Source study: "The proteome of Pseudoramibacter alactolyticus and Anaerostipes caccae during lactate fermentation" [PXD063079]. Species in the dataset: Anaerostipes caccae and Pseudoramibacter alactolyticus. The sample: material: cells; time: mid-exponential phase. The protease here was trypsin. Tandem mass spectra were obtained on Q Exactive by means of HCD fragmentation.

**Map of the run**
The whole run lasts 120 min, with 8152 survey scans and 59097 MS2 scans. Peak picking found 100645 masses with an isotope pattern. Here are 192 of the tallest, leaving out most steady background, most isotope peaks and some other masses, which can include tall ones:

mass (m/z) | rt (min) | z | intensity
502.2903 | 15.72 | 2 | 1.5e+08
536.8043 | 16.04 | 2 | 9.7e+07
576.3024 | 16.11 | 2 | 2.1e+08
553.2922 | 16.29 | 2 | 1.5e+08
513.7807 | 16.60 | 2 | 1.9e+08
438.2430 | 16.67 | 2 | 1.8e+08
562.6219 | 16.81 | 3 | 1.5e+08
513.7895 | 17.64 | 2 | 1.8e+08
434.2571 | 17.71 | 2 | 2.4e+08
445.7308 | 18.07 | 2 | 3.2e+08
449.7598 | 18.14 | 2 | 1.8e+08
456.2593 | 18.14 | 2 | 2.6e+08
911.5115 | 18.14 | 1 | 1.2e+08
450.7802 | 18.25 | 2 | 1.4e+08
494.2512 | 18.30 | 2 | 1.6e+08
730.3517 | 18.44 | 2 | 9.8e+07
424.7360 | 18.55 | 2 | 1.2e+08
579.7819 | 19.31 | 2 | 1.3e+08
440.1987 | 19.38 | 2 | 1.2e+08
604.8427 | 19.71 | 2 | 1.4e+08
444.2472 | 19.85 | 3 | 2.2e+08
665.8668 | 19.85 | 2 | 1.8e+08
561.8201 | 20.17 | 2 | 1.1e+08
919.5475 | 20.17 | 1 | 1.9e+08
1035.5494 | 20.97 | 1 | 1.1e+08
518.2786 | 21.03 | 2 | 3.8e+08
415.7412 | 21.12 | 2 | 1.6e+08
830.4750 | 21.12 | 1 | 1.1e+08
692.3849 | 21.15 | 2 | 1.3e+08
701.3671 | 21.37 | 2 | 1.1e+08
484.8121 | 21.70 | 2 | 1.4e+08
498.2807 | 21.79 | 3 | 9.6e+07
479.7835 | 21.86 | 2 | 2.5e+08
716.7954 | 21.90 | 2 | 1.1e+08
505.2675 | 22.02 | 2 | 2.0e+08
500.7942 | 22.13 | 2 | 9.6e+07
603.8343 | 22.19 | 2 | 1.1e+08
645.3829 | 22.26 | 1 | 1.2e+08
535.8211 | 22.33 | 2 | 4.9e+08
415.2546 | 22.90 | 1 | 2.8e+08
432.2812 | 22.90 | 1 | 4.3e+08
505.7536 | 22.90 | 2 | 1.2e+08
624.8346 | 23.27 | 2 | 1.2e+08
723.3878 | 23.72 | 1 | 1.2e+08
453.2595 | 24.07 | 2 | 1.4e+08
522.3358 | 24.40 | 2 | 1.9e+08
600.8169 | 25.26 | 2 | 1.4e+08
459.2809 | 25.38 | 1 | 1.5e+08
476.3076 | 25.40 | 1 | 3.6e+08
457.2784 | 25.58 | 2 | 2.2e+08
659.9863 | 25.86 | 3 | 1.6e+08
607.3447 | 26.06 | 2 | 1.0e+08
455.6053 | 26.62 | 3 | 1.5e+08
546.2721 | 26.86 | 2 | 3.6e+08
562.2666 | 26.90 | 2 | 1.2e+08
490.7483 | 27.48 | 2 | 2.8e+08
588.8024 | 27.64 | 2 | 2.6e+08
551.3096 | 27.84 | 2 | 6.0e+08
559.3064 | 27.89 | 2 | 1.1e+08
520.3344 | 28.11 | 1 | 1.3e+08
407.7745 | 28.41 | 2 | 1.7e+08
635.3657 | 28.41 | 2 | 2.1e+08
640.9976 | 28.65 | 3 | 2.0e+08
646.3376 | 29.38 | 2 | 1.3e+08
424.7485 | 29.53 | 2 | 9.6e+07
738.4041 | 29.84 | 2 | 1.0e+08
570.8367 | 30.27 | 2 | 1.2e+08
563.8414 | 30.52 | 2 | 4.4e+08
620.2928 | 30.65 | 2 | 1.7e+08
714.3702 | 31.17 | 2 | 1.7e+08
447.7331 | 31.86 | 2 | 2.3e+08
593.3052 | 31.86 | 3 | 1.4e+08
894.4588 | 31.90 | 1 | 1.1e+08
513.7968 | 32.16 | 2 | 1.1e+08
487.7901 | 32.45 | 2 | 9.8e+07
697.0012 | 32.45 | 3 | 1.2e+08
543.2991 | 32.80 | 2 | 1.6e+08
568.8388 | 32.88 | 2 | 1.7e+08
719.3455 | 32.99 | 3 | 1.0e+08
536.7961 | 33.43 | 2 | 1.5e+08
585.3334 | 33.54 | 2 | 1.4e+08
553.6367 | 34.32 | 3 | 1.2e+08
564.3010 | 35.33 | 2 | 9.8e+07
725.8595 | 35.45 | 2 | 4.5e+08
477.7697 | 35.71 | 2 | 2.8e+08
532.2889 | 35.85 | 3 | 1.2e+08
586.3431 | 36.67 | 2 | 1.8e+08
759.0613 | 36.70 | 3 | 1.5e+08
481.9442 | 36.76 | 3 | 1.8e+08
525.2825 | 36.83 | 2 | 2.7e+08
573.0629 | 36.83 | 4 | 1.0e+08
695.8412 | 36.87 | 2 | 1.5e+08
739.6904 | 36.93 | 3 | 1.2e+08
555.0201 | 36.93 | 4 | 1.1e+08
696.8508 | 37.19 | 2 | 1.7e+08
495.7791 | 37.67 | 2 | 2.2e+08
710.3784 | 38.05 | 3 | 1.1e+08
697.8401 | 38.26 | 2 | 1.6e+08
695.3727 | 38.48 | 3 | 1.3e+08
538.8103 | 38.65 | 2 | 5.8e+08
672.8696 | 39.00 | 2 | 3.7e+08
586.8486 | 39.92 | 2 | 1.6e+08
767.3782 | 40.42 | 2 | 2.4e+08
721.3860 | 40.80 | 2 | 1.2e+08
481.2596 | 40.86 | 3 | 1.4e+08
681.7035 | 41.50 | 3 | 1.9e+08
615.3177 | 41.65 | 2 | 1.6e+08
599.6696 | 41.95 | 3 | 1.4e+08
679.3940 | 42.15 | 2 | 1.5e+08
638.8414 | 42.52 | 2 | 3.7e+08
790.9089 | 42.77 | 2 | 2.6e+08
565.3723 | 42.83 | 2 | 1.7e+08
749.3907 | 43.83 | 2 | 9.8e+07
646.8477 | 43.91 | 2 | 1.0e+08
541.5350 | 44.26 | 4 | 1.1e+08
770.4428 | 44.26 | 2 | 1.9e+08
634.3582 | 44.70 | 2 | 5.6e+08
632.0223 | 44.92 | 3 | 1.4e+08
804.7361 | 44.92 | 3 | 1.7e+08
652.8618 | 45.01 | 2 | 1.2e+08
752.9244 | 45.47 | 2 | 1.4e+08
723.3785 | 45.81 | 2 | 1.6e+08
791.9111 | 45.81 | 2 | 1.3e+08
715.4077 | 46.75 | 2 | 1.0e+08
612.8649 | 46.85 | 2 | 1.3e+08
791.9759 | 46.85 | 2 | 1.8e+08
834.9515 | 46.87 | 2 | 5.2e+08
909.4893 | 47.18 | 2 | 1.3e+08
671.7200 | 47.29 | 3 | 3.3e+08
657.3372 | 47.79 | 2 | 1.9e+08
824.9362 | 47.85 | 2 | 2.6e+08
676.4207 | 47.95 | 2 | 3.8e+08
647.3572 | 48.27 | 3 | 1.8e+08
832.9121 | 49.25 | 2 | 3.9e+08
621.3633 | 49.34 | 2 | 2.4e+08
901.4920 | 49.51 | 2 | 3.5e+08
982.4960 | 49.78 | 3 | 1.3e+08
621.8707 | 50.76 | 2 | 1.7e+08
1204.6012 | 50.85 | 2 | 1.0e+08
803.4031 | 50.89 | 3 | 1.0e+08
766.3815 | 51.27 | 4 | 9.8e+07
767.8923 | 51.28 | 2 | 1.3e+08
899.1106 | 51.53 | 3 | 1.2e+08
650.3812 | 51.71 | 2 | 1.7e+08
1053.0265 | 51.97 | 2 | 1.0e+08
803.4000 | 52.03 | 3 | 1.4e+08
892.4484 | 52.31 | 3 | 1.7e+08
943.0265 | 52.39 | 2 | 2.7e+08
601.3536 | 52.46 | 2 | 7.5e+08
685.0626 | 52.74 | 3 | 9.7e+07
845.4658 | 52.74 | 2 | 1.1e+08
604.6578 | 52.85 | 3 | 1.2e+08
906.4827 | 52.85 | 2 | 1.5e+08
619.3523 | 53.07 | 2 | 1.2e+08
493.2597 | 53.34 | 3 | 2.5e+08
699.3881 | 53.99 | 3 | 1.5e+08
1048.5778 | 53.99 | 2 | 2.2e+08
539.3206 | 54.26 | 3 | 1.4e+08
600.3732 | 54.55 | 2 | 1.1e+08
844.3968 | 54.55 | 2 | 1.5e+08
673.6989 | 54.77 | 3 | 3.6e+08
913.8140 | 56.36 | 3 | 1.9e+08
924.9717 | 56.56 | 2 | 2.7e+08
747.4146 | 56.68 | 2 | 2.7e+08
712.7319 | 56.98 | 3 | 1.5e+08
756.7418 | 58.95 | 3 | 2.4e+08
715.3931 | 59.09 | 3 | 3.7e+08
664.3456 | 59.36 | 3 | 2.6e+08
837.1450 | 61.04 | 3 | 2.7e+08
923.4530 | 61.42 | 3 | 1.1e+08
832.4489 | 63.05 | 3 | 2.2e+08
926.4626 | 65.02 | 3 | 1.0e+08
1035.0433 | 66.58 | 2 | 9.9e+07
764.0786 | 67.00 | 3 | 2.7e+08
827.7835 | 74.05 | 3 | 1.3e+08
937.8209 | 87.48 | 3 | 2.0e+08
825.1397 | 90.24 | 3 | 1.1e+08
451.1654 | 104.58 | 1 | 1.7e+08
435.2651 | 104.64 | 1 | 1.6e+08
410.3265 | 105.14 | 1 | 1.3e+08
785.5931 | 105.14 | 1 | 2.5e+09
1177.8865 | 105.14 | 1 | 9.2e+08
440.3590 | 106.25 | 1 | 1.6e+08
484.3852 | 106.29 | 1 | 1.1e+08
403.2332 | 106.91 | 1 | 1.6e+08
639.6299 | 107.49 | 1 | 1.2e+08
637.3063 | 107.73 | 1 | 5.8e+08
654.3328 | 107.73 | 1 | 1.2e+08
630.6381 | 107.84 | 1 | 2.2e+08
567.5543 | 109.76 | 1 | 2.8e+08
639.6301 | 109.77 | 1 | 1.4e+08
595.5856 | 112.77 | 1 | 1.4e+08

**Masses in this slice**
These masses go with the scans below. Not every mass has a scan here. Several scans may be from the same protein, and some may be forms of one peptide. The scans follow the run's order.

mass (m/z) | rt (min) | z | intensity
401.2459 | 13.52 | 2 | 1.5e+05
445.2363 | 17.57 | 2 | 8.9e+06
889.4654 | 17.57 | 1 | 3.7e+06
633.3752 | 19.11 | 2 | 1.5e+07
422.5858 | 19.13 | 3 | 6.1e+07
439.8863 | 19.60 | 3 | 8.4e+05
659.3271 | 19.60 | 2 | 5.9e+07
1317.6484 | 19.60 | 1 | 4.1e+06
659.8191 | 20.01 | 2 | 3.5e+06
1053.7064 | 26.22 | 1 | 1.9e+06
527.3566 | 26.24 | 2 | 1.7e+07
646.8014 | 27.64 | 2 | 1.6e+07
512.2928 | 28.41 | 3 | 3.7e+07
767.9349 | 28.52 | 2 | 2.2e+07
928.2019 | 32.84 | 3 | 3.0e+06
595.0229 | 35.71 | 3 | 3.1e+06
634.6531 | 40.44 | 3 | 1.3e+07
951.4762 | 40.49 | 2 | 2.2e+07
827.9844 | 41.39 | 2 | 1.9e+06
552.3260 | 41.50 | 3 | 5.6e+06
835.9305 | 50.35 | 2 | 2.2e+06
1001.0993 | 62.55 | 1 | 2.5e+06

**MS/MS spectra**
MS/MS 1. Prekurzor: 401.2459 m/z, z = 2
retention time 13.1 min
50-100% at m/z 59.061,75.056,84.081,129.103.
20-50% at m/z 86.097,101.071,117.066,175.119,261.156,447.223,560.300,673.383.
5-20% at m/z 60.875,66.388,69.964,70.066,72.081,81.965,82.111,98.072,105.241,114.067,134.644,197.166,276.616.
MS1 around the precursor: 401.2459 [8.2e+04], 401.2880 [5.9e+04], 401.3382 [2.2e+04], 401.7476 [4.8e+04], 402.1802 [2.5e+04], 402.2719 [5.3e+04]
Marked peaks:
mz,ion
84.08,imm(K-17)
86.10,imm(L/I)
129.10,y1-18
261.16,y3
447.22,y5
560.30,y6
673.38,y7
Proposed peptide: KLIADGGK
Conf.: confident, 99%
Other contenders: none in contention

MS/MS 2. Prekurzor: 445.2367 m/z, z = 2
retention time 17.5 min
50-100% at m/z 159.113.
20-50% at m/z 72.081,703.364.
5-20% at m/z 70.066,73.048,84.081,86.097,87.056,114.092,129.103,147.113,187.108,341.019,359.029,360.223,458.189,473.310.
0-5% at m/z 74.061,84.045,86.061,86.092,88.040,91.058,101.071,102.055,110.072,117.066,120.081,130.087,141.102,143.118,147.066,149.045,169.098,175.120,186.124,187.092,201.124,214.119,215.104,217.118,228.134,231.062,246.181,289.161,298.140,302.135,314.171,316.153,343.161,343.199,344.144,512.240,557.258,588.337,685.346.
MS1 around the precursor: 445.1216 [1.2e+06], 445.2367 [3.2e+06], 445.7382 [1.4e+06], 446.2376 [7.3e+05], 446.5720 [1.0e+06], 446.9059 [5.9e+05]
Marked peaks:
mz,ion
72.08,imm(V)
84.08,imm(K-17)
86.10,imm(L/I)
87.06,imm(N)
88.04,imm(D)
129.10,y1-18
130.09,y1-17
147.11,y1
159.11,a2
169.10,b2-18
186.12,NV-28 internal
187.11,b2
214.12,NV internal
215.10,VD internal
228.13,IN internal
231.06,DD internal
246.18,y2
302.14,b3
343.16,DIN internal
343.20,y3-17
344.14,DDI internal
360.22,y3
458.19,DDIN internal
473.31,y4
512.24,b5-18
588.34,y5
685.35,y6-18
703.36,y6
Proposed peptide: SVDDINVK
Conf.: confident, 99%
Other contenders: none in contention

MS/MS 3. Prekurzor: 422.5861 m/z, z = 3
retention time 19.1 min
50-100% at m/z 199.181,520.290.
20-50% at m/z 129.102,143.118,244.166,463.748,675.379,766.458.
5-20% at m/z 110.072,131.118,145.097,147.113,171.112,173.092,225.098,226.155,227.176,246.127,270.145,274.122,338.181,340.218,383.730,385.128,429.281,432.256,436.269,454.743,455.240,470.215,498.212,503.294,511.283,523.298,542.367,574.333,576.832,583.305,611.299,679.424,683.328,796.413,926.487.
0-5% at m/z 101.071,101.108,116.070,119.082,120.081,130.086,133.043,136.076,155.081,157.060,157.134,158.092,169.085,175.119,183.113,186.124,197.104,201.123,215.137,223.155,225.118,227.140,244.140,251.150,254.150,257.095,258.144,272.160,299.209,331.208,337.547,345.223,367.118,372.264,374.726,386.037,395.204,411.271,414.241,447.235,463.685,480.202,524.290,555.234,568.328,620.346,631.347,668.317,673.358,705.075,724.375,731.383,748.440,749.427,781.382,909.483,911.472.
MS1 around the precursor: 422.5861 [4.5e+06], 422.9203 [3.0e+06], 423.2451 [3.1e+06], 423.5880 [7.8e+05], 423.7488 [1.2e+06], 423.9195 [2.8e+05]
Marked peaks:
mz,ion
101.11,imm(K)
110.07,imm(H)
129.10,y1-18
130.09,y1-17
133.04,imm(C(cam))
143.12,LG-28 internal
147.11,y1
171.11,LG internal
186.12,GK internal
197.10,SH-28 internal
199.18,a2
223.16,HL-28 internal
225.10,SH internal
226.16,y2-18
227.14,y2-17
227.18,b2
244.17,y2
246.13,LC(+57.02)-28 internal
251.15,HL internal
274.12,LC(+57.02) internal
299.21,LGK internal
338.18,SHL internal
340.22,y6^2
367.12,C(+57.02)SH-18 internal
372.26,y3
374.73,y7-18^2
383.73,y7^2
385.13,C(+57.02)SH internal
395.20,SHLG internal
411.27,y4-18
429.28,y4
436.27,HLGK internal
454.74,y8-18^2
463.75,y8^2
498.21,LC(+57.02)SH internal
511.28,y9-18^2
520.29,y9^2
542.37,y5
576.83,y10^2
679.42,y6
724.38,b6
748.44,y7-18
749.43,y7-17
766.46,y7
926.49,y8
Proposed peptide: LILC(+57.02)SHLGKPK
Conf.: confident, 99%
Other contenders: none in contention

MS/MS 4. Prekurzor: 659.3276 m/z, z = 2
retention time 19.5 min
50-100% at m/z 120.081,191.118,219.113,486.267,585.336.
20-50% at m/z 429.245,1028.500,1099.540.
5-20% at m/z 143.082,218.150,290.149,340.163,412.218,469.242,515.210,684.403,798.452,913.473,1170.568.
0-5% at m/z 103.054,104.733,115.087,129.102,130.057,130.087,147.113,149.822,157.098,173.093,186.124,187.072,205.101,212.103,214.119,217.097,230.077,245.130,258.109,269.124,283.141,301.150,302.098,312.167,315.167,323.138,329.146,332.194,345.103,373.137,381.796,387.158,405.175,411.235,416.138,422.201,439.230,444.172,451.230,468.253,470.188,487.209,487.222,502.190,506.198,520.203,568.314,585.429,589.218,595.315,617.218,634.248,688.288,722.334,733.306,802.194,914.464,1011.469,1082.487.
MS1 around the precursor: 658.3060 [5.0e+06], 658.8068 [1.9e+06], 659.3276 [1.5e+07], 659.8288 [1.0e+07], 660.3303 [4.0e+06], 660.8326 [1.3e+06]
Marked peaks:
mz,ion
115.09,AA-28 internal
120.08,imm(F)
129.10,y1-18
130.09,y1-17
143.08,AA internal
147.11,y1
157.10,VG internal
186.12,NV-28 internal
187.07,AD internal
191.12,a2
212.10,PN internal
214.12,NV internal
218.15,y2
219.11,b2
230.08,DN internal
258.11,AAD internal
269.12,GPN internal
283.14,PNA internal
290.15,b3
302.10,ADD internal
315.17,y3-17
329.15,DNV internal
332.19,y3
340.16,GPNA internal
345.10,DDN internal
373.14,AADD internal
405.18,b4
411.24,y4-18
412.22,y4-17
416.14,ADDN internal
429.25,y4
444.17,DDNV internal
469.24,y5-17
486.27,y5
502.19,b5-18
520.20,b5
568.31,y6-17
585.34,y6
617.22,b6-17
634.25,b6
684.40,y7
798.45,y8
913.47,y9
1011.47,y10-17
1028.50,y10
1082.49,b11-18
1099.54,y11
1170.57,y12
Proposed peptide: FAADDNVVGPNAK
Conf.: confident, 99%
Other contenders: none in contention

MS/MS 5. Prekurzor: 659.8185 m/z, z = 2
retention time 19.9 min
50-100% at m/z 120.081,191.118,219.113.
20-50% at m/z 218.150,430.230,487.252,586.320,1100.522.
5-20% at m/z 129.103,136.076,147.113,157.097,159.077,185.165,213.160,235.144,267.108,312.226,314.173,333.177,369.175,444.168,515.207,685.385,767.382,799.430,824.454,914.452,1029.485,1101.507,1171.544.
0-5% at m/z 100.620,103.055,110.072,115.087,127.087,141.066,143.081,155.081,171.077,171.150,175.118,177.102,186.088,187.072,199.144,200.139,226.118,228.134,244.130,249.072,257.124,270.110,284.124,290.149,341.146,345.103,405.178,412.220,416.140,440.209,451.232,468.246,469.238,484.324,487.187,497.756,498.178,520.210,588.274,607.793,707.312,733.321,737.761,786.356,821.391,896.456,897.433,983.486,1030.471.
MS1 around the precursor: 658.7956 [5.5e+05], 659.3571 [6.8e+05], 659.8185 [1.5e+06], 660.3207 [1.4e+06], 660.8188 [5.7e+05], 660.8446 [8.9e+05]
Relative to scan 4, the neutral mass is about 0.98 Da heavier. Shared peaks include scan 4's b2, b3, b4, b5, y1 and y2. Shifted by that mass: that scan's y3 to 333.18, y4 to 430.23, y5 to 487.25, y6 to 586.32, y7 to 685.39.
Marked peaks:
mz,ion
115.09,AA-28 internal
120.08,imm(F)
127.09,GP-28 internal
129.10,y1-18
143.08,AA internal
147.11,y1
155.08,GP internal
157.10,VG internal
159.08,AD-28 internal
171.15,VV-28 internal
187.07,AD internal
191.12,a2
199.14,VV internal
200.14,y2-18
218.15,y2
219.11,b2
270.11,GPN(+0.98) internal
284.12,PN(+0.98)A internal
290.15,b3
333.18,y3
341.15,GPN(+0.98)A internal
345.10,DDN internal
369.18,VGPN(+0.98) internal
405.18,b4
412.22,y4-18
416.14,ADDN internal
430.23,y4
487.25,y5
520.21,b5
586.32,y6
685.39,y7
733.32,b7
799.43,y8
896.46,y9-18
897.43,y9-17
914.45,y9
1029.49,y10
1100.52,y11
Proposed peptide: FAADDNVVGPN(+0.98)AK
Conf.: confident, 99%
Other contenders: none in contention

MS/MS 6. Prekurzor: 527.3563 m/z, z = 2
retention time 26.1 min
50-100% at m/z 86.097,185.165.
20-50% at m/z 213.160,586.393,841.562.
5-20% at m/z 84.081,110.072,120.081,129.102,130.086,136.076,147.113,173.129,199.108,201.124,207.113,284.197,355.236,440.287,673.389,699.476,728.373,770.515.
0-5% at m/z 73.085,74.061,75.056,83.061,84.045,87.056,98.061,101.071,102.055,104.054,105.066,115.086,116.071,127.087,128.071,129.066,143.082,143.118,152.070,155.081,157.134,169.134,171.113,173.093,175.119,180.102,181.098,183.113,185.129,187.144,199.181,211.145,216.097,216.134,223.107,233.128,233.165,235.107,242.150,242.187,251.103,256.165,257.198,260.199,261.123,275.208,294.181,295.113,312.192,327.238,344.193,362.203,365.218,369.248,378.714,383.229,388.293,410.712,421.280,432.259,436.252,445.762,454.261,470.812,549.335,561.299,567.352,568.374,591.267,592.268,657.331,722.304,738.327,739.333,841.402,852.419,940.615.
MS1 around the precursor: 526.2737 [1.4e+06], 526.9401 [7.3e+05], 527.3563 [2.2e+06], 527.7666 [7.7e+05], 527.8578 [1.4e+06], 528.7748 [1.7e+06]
Marked peaks:
mz,ion
74.06,imm(T)
84.08,imm(K-17)
86.10,imm(L/I)
115.09,AA-28 internal
129.10,y1-18
130.09,y1-17
143.08,AA internal
143.12,VA-28 internal
147.11,y1
157.13,AL-28 internal
171.11,VA internal
181.10,PT-18 internal
185.13,AL internal
185.17,a2
199.11,PT internal
211.15,LP internal
213.16,b2
242.15,VAA internal
242.19,LK internal
256.17,AAL internal
257.20,y2-18
275.21,y2
284.20,b3
294.18,LPT-18 internal
312.19,LPT internal
327.24,a4
355.24,b4
383.23,ALPT internal
388.29,y3
421.28,y8^2
440.29,PTLK internal
470.81,y9^2
586.39,y5
699.48,y6
770.52,y7
940.62,y9
Proposed peptide: LVAALPTLKK
Conf.: confident, 99%
Other contenders: none in contention

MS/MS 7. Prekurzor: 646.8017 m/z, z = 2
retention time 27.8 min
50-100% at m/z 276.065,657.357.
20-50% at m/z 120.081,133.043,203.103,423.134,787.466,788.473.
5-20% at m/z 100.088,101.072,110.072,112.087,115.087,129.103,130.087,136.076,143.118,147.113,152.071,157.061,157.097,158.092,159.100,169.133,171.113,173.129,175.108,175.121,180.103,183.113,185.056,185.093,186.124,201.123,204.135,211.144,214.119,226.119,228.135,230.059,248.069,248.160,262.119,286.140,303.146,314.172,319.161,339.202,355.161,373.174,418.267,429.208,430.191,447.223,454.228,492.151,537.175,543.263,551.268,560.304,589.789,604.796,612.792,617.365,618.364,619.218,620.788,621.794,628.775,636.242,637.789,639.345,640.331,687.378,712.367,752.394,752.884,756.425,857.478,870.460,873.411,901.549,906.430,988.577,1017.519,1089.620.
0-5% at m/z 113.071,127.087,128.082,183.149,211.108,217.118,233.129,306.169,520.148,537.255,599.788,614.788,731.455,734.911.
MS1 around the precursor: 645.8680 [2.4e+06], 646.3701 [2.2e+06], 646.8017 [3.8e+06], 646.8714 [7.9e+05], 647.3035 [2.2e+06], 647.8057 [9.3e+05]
Marked peaks:
mz,ion
101.07,imm(Q)
120.08,imm(F)
129.10,y1-18
130.09,y1-17
133.04,a1
147.11,y1
186.12,y2-18
204.14,y2
248.07,a2
276.07,b2
319.16,y3
339.20,PLQ internal
423.13,b3
429.21,y4-18
430.19,y4-17
447.22,y4
454.23,PLQD internal
520.15,b4-17
537.18,b4
560.30,y5
619.22,b5-17
636.24,b5
637.79,precursor-18^2
639.35,y6-18
640.33,y6-17
657.36,y6
756.43,y7
870.46,y8
Proposed peptide: C(+57.02)DFNVPLQDGK
Conf.: confident, 99%
Other contenders: none in contention

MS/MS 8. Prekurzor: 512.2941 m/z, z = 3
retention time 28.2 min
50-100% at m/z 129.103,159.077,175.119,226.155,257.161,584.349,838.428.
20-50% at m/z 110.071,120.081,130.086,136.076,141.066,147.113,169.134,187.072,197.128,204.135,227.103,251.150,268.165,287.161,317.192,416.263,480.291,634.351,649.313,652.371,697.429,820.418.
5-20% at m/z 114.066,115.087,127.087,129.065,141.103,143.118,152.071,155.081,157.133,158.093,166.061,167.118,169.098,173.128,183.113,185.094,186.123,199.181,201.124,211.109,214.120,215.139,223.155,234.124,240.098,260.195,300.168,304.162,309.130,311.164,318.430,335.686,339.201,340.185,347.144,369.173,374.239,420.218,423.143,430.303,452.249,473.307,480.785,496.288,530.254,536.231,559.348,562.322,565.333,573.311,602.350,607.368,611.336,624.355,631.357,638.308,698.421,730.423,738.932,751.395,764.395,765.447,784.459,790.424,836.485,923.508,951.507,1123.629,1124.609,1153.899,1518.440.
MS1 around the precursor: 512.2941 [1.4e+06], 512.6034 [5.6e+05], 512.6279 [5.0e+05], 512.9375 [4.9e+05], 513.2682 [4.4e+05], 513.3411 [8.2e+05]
Marked peaks:
mz,ion
158.09,y1-17
159.08,a2
175.12,y1
187.07,b2
257.16,y5^2
268.17,APV internal
300.17,y3-17
317.19,y3
339.20,APVA internal
340.19,PEL internal
416.26,y4
452.25,EPKP internal
496.29,y5-17
562.32,y11^2
565.33,PKPEL internal
584.35,y6
611.34,PELSLA internal
638.31,b6
697.43,y7
730.42,y14-18^2
751.40,b7
784.46,y8
820.42,b8-18
838.43,b8
951.51,b9
1123.63,y11
Proposed peptide: GEPKPELSLAPVAAR
Conf.: confident, 99%
Other contenders: none in contention

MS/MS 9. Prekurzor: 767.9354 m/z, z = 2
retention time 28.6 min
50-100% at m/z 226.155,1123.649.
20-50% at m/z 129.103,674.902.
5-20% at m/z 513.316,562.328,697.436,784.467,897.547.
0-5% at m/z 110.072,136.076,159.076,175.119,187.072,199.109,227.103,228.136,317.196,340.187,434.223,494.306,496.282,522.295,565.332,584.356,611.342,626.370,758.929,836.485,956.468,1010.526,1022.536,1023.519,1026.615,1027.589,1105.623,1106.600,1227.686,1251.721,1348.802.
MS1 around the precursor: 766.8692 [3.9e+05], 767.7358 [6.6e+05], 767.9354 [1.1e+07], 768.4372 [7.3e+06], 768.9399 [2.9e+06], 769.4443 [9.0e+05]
Same neutral mass as scan 8, at another charge and at about the same time. Shared peaks include that scan's b2, y1, y3, y6, y7, y8, y11 and y11^2.
Marked peaks:
mz,ion
159.08,a2
175.12,y1
187.07,b2
199.11,EP-28 internal
226.16,PK internal
227.10,EP internal
317.20,y3
340.19,PEL internal
496.28,y5-17
513.32,y5
562.33,y11^2
565.33,PKPEL internal
584.36,y6
611.34,PELSLA internal
626.37,y12^2
674.90,y13^2
697.44,y7
758.93,precursor-18^2
784.47,y8
897.55,y9
1105.62,y11-18
1123.65,y11
1348.80,y13
Proposed peptide: GEPKPELSLAPVAAR
Conf.: confident, 99%
Other contenders: none in contention

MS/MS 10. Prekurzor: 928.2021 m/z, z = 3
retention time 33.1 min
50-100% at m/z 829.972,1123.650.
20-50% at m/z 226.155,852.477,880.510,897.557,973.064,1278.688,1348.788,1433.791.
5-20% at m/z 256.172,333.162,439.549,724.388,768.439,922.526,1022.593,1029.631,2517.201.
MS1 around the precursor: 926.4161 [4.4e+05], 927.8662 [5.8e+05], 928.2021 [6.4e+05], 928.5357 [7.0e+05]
Marked peaks:
mz,ion
226.16,KP internal
724.39,b6
829.97,b15^2
852.48,y24^3
880.51,y17^2
897.56,y9
973.06,y19^2
1022.59,b9
1123.65,y11
1348.79,y13
1433.79,b13
Proposed peptide: LILC(+57.02)SHLGKPKGEPKPELSLAPVAAR picked at isotope +1
Conf.: tentative, 60%
Other contenders: none in contention

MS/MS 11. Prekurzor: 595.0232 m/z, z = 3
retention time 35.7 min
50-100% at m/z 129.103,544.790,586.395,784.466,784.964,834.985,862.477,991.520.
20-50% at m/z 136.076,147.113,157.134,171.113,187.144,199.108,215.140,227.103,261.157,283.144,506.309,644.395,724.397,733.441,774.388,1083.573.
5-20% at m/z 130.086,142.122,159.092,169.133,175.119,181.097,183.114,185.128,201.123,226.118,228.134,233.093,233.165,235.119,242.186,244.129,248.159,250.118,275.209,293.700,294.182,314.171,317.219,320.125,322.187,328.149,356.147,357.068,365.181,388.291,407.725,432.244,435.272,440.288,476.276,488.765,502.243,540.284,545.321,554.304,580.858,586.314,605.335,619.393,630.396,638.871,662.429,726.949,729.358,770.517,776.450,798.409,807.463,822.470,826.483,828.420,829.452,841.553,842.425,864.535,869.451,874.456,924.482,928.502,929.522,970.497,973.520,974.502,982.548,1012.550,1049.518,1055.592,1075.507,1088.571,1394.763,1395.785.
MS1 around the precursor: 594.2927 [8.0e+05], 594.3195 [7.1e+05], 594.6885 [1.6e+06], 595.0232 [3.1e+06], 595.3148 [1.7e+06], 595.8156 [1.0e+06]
Marked peaks:
mz,ion
129.10,y1-18
130.09,y1-17
147.11,y1
187.14,a2
215.14,b2
275.21,y2
293.70,y5^2
365.18,b6^2
388.29,y3
440.29,PTLK internal
586.40,y5
662.43,y12^2
726.95,y13^2
729.36,b6
770.52,y7
784.47,y14^2
784.96,y14^2 13C
826.48,y15-17^2
834.99,y15^2
841.55,y8
924.48,b8-17
1012.55,b9
1055.59,a10
1083.57,b10
1394.76,b13
Proposed peptide: ITDENRLVAALPTLKK picked at isotope +1
Conf.: confident, 99%
Other contenders: none in contention

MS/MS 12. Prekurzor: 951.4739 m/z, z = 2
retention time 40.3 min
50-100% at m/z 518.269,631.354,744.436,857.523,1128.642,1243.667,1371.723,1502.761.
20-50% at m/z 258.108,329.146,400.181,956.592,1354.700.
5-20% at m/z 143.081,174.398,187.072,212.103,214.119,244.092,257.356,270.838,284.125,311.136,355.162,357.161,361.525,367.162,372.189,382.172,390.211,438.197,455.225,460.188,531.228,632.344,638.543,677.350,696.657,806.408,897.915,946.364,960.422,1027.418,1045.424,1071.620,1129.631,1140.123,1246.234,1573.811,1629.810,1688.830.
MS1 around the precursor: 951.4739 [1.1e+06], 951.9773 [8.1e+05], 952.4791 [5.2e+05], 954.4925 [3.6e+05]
Marked peaks:
mz,ion
143.08,b2
187.07,AD internal
214.12,b3
244.09,QD internal
258.11,AAD internal
311.14,b4-18
329.15,b4
372.19,a5
382.17,b5-18
390.21,y3
400.18,b5
518.27,y4
531.23,b6
631.35,y5
744.44,y6
857.52,y7
946.36,b10
956.59,y8
1027.42,b11-18
1045.42,b11
1071.62,y9
1128.64,y10
1243.67,y11
1354.70,y12-17
1371.72,y12
1502.76,y13
1573.81,y14
1688.83,y15
Proposed peptide: AAADAMQDGDVILLQNTR
Conf.: confident, 99%
Other contenders: none in contention

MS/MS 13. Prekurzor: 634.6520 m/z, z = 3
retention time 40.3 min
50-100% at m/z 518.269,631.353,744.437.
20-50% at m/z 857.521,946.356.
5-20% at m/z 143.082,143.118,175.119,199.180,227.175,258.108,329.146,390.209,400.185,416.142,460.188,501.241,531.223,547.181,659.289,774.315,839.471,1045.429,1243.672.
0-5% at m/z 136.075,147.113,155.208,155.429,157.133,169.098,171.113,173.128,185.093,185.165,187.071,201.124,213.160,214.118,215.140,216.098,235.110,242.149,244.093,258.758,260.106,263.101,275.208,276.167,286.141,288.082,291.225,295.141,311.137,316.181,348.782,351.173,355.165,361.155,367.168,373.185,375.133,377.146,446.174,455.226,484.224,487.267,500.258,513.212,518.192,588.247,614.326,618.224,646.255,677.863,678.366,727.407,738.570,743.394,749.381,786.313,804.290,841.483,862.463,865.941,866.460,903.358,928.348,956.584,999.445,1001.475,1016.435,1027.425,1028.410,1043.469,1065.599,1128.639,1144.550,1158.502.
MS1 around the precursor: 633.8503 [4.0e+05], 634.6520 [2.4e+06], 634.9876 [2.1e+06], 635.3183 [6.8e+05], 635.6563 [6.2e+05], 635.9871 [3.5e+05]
The same neutral mass as scan 12, at another charge and at about the same time. Recurring here: that scan's y3, y4, y5, y6, y7, y8, y10 and y11.
Marked peaks:
mz,ion
143.08,b2
175.12,y1
185.17,VI-28 internal
187.07,AD internal
199.18,IL-28 internal
213.16,VI internal
214.12,b3
216.10,NT internal
227.18,IL internal
242.15,LQ internal
244.09,QD internal
258.11,AAD internal
260.11,MQ internal
276.17,y2
288.08,DGD internal
311.14,b4-18
316.18,y5^2
329.15,b4
373.19,y3-17
375.13,MQD internal
390.21,y3
400.19,b5
416.14,QDGD internal
446.17,DAMQ internal
500.26,y4-18
501.24,y4-17
513.21,b6-18
518.27,y4
531.22,b6
614.33,y5-17
631.35,y5
659.29,b7
677.86,y12-17^2
678.37,y12-17^2 13C
727.41,y6-17
744.44,y6
774.32,b8
857.52,y7
928.35,b10-18
946.36,b10
956.58,y8
1027.43,b11-18
1028.41,b11-17
1045.43,b11
1128.64,y10
1158.50,b12
1243.67,y11
Proposed peptide: AAADAMQDGDVILLQNTR
Conf.: confident, 99%
Other contenders: none in contention

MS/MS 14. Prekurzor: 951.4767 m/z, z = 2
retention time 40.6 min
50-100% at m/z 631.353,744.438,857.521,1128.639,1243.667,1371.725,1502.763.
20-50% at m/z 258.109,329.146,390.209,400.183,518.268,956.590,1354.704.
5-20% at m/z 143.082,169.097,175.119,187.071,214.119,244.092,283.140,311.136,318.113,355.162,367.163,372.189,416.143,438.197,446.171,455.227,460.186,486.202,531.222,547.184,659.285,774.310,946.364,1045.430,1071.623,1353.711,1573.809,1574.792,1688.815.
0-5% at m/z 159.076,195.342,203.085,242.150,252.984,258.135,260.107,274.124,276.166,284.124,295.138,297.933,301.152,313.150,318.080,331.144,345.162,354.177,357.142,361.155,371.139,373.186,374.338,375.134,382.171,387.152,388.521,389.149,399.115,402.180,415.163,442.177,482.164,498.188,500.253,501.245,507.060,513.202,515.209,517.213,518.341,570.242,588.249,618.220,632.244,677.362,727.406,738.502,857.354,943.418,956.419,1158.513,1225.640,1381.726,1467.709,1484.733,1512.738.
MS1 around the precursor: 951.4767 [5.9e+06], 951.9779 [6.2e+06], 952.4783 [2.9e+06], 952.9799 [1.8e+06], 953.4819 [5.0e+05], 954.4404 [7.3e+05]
The same neutral mass as scan 13, in a different charge state and at about the same time. Shared peaks include that scan's y3, y4, y5, y6, y7, y8, y10 and y11.
Marked peaks:
mz,ion
143.08,b2
159.08,AD-28 internal
175.12,y1
187.07,AD internal
203.09,AM internal
214.12,b3
242.15,LQ internal
244.09,QD internal
258.11,AAD internal
260.11,MQ internal
276.17,y2
301.15,a4
311.14,b4-18
318.11,DAM internal
329.15,b4
331.14,AMQ internal
372.19,a5
373.19,y3-17
375.13,MQD internal
382.17,b5-18
387.15,DGDV internal
389.15,ADAM internal
390.21,y3
400.18,b5
416.14,QDGD internal
446.17,DAMQ internal
500.25,y4-18
501.25,y4-17
518.27,y4
531.22,b6
631.35,y5
659.29,b7
677.36,y12-18^2
727.41,y6-17
744.44,y6
774.31,b8
857.52,y7
946.36,b10
956.59,y8
1045.43,b11
1071.62,y9
1128.64,y10
1158.51,b12
1243.67,y11
1353.71,y12-18
1354.70,y12-17
1371.73,y12
1502.76,y13
1512.74,b15
1573.81,y14
1688.82,y15
Proposed peptide: AAADAMQDGDVILLQNTR
Conf.: confident, 99%
Other contenders: none in contention

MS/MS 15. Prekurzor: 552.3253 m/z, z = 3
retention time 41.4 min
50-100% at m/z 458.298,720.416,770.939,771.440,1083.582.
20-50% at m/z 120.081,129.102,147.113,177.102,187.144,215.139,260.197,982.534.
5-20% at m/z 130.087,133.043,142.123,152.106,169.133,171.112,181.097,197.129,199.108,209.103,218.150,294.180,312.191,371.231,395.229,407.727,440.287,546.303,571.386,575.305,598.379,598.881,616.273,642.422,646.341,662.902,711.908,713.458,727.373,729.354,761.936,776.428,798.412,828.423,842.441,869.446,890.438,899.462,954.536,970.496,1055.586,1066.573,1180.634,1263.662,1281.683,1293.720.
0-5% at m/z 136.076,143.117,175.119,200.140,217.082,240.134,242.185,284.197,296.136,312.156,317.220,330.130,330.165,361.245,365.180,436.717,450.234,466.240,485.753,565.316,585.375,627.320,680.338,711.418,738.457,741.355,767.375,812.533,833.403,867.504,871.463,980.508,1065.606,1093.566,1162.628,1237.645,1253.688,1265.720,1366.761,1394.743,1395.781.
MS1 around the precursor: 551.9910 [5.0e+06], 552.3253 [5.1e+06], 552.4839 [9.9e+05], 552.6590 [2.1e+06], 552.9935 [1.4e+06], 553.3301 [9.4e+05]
Marked peaks:
mz,ion
129.10,y1-18
130.09,y1-17
143.12,VA-28 internal
147.11,y1
171.11,VA internal
181.10,PT-18 internal
187.14,a2
197.13,b2-18
199.11,PT internal
215.14,b2
217.08,TD internal
242.19,y2-18
260.20,y2
284.20,LVA internal
294.18,LPT-18 internal
312.16,b3-18
312.19,LPT internal
330.17,b3
361.25,y3
365.18,b6^2
440.29,y4-18
458.30,y4
571.39,y5
598.38,y11^2
598.88,y11^2 13C
642.42,y6
662.90,y12^2
711.42,y13-18^2
711.91,y13-17^2
713.46,y7
720.42,y13^2
729.35,b6
761.94,y14-18^2
770.94,y14^2
771.44,y14^2 13C
812.53,y8
842.44,b7
1055.59,a10
1083.58,b10
1265.72,a12
1293.72,b12
Proposed peptide: ITDENRLVAALPTLK picked at isotope +1
Conf.: confident, 99%
Other contenders: none in contention

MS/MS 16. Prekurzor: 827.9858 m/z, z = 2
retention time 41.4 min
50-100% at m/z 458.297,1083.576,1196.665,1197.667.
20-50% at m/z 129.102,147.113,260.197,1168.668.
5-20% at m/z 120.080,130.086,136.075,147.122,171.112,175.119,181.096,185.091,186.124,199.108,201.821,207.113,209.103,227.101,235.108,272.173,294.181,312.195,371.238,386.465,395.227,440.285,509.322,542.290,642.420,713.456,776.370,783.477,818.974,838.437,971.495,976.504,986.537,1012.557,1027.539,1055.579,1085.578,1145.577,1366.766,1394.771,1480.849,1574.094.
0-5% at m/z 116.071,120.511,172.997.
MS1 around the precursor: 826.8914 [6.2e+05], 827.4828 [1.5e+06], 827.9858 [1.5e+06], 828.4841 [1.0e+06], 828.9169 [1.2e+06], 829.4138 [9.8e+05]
Marked peaks:
mz,ion
129.10,y1-18
130.09,y1-17
147.11,y1
171.11,VA internal
181.10,PT-18 internal
199.11,PT internal
260.20,y2
294.18,LPT-18 internal
312.20,LPT internal
440.29,y4-18
458.30,y4
542.29,b10^2
642.42,y6
713.46,y7
818.97,precursor-17^2
1012.56,b9
1055.58,a10
1083.58,b10
1168.67,a11
1196.67,b11
1197.67,b11 13C
1366.77,a13
1394.77,b13
Proposed peptide: ITDENRLVAALPTLK picked at isotope +1
Conf.: fairly confident, 90%
Other contenders: none in contention

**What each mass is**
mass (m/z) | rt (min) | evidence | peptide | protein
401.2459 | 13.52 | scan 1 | KLIADGGK | pgk
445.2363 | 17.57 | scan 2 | SVDDINVK | pgk
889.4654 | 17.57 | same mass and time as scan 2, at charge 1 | SVDDINVK | pgk
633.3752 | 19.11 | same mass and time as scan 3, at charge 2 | LILC(+57.02)SHLGKPK | pgk
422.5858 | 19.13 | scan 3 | LILC(+57.02)SHLGKPK | pgk
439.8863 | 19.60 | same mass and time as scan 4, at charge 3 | FAADDNVVGPNAK | pgk
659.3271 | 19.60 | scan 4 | FAADDNVVGPNAK | pgk
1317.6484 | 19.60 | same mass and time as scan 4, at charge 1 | FAADDNVVGPNAK | pgk
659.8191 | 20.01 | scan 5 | FAADDNVVGPN(+0.98)AK | pgk
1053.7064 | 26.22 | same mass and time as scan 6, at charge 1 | LVAALPTLKK | pgk
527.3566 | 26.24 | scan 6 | LVAALPTLKK | pgk
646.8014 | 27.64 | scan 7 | C(+57.02)DFNVPLQDGK | pgk
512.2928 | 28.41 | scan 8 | GEPKPELSLAPVAAR | pgk
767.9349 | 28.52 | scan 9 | GEPKPELSLAPVAAR | pgk
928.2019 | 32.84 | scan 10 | LILC(+57.02)SHLGKPKGEPKPELSLAPVAAR picked at isotope +1 (uncertain) | pgk, if the peptide is right
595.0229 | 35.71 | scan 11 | ITDENRLVAALPTLKK picked at isotope +1 | pgk
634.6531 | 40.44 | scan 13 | AAADAMQDGDVILLQNTR | pgk
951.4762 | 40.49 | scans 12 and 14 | AAADAMQDGDVILLQNTR | pgk
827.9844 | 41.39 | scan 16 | ITDENRLVAALPTLK picked at isotope +1 | pgk
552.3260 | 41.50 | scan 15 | ITDENRLVAALPTLK picked at isotope +1 | pgk
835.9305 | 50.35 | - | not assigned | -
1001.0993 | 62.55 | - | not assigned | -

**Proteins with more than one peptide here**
- Scans 1, 2, 3, 4, 5, 6, 7, 8, 9, 11, 12, 13, 14, 15 and 16: 10 peptides of Phosphoglycerate kinase (pgk, B0MGD2, Anaerostipes caccae). These scans cover residues 6-13, 21-80 and 91-121 of its 397 residues. Scan 10 may belong here too.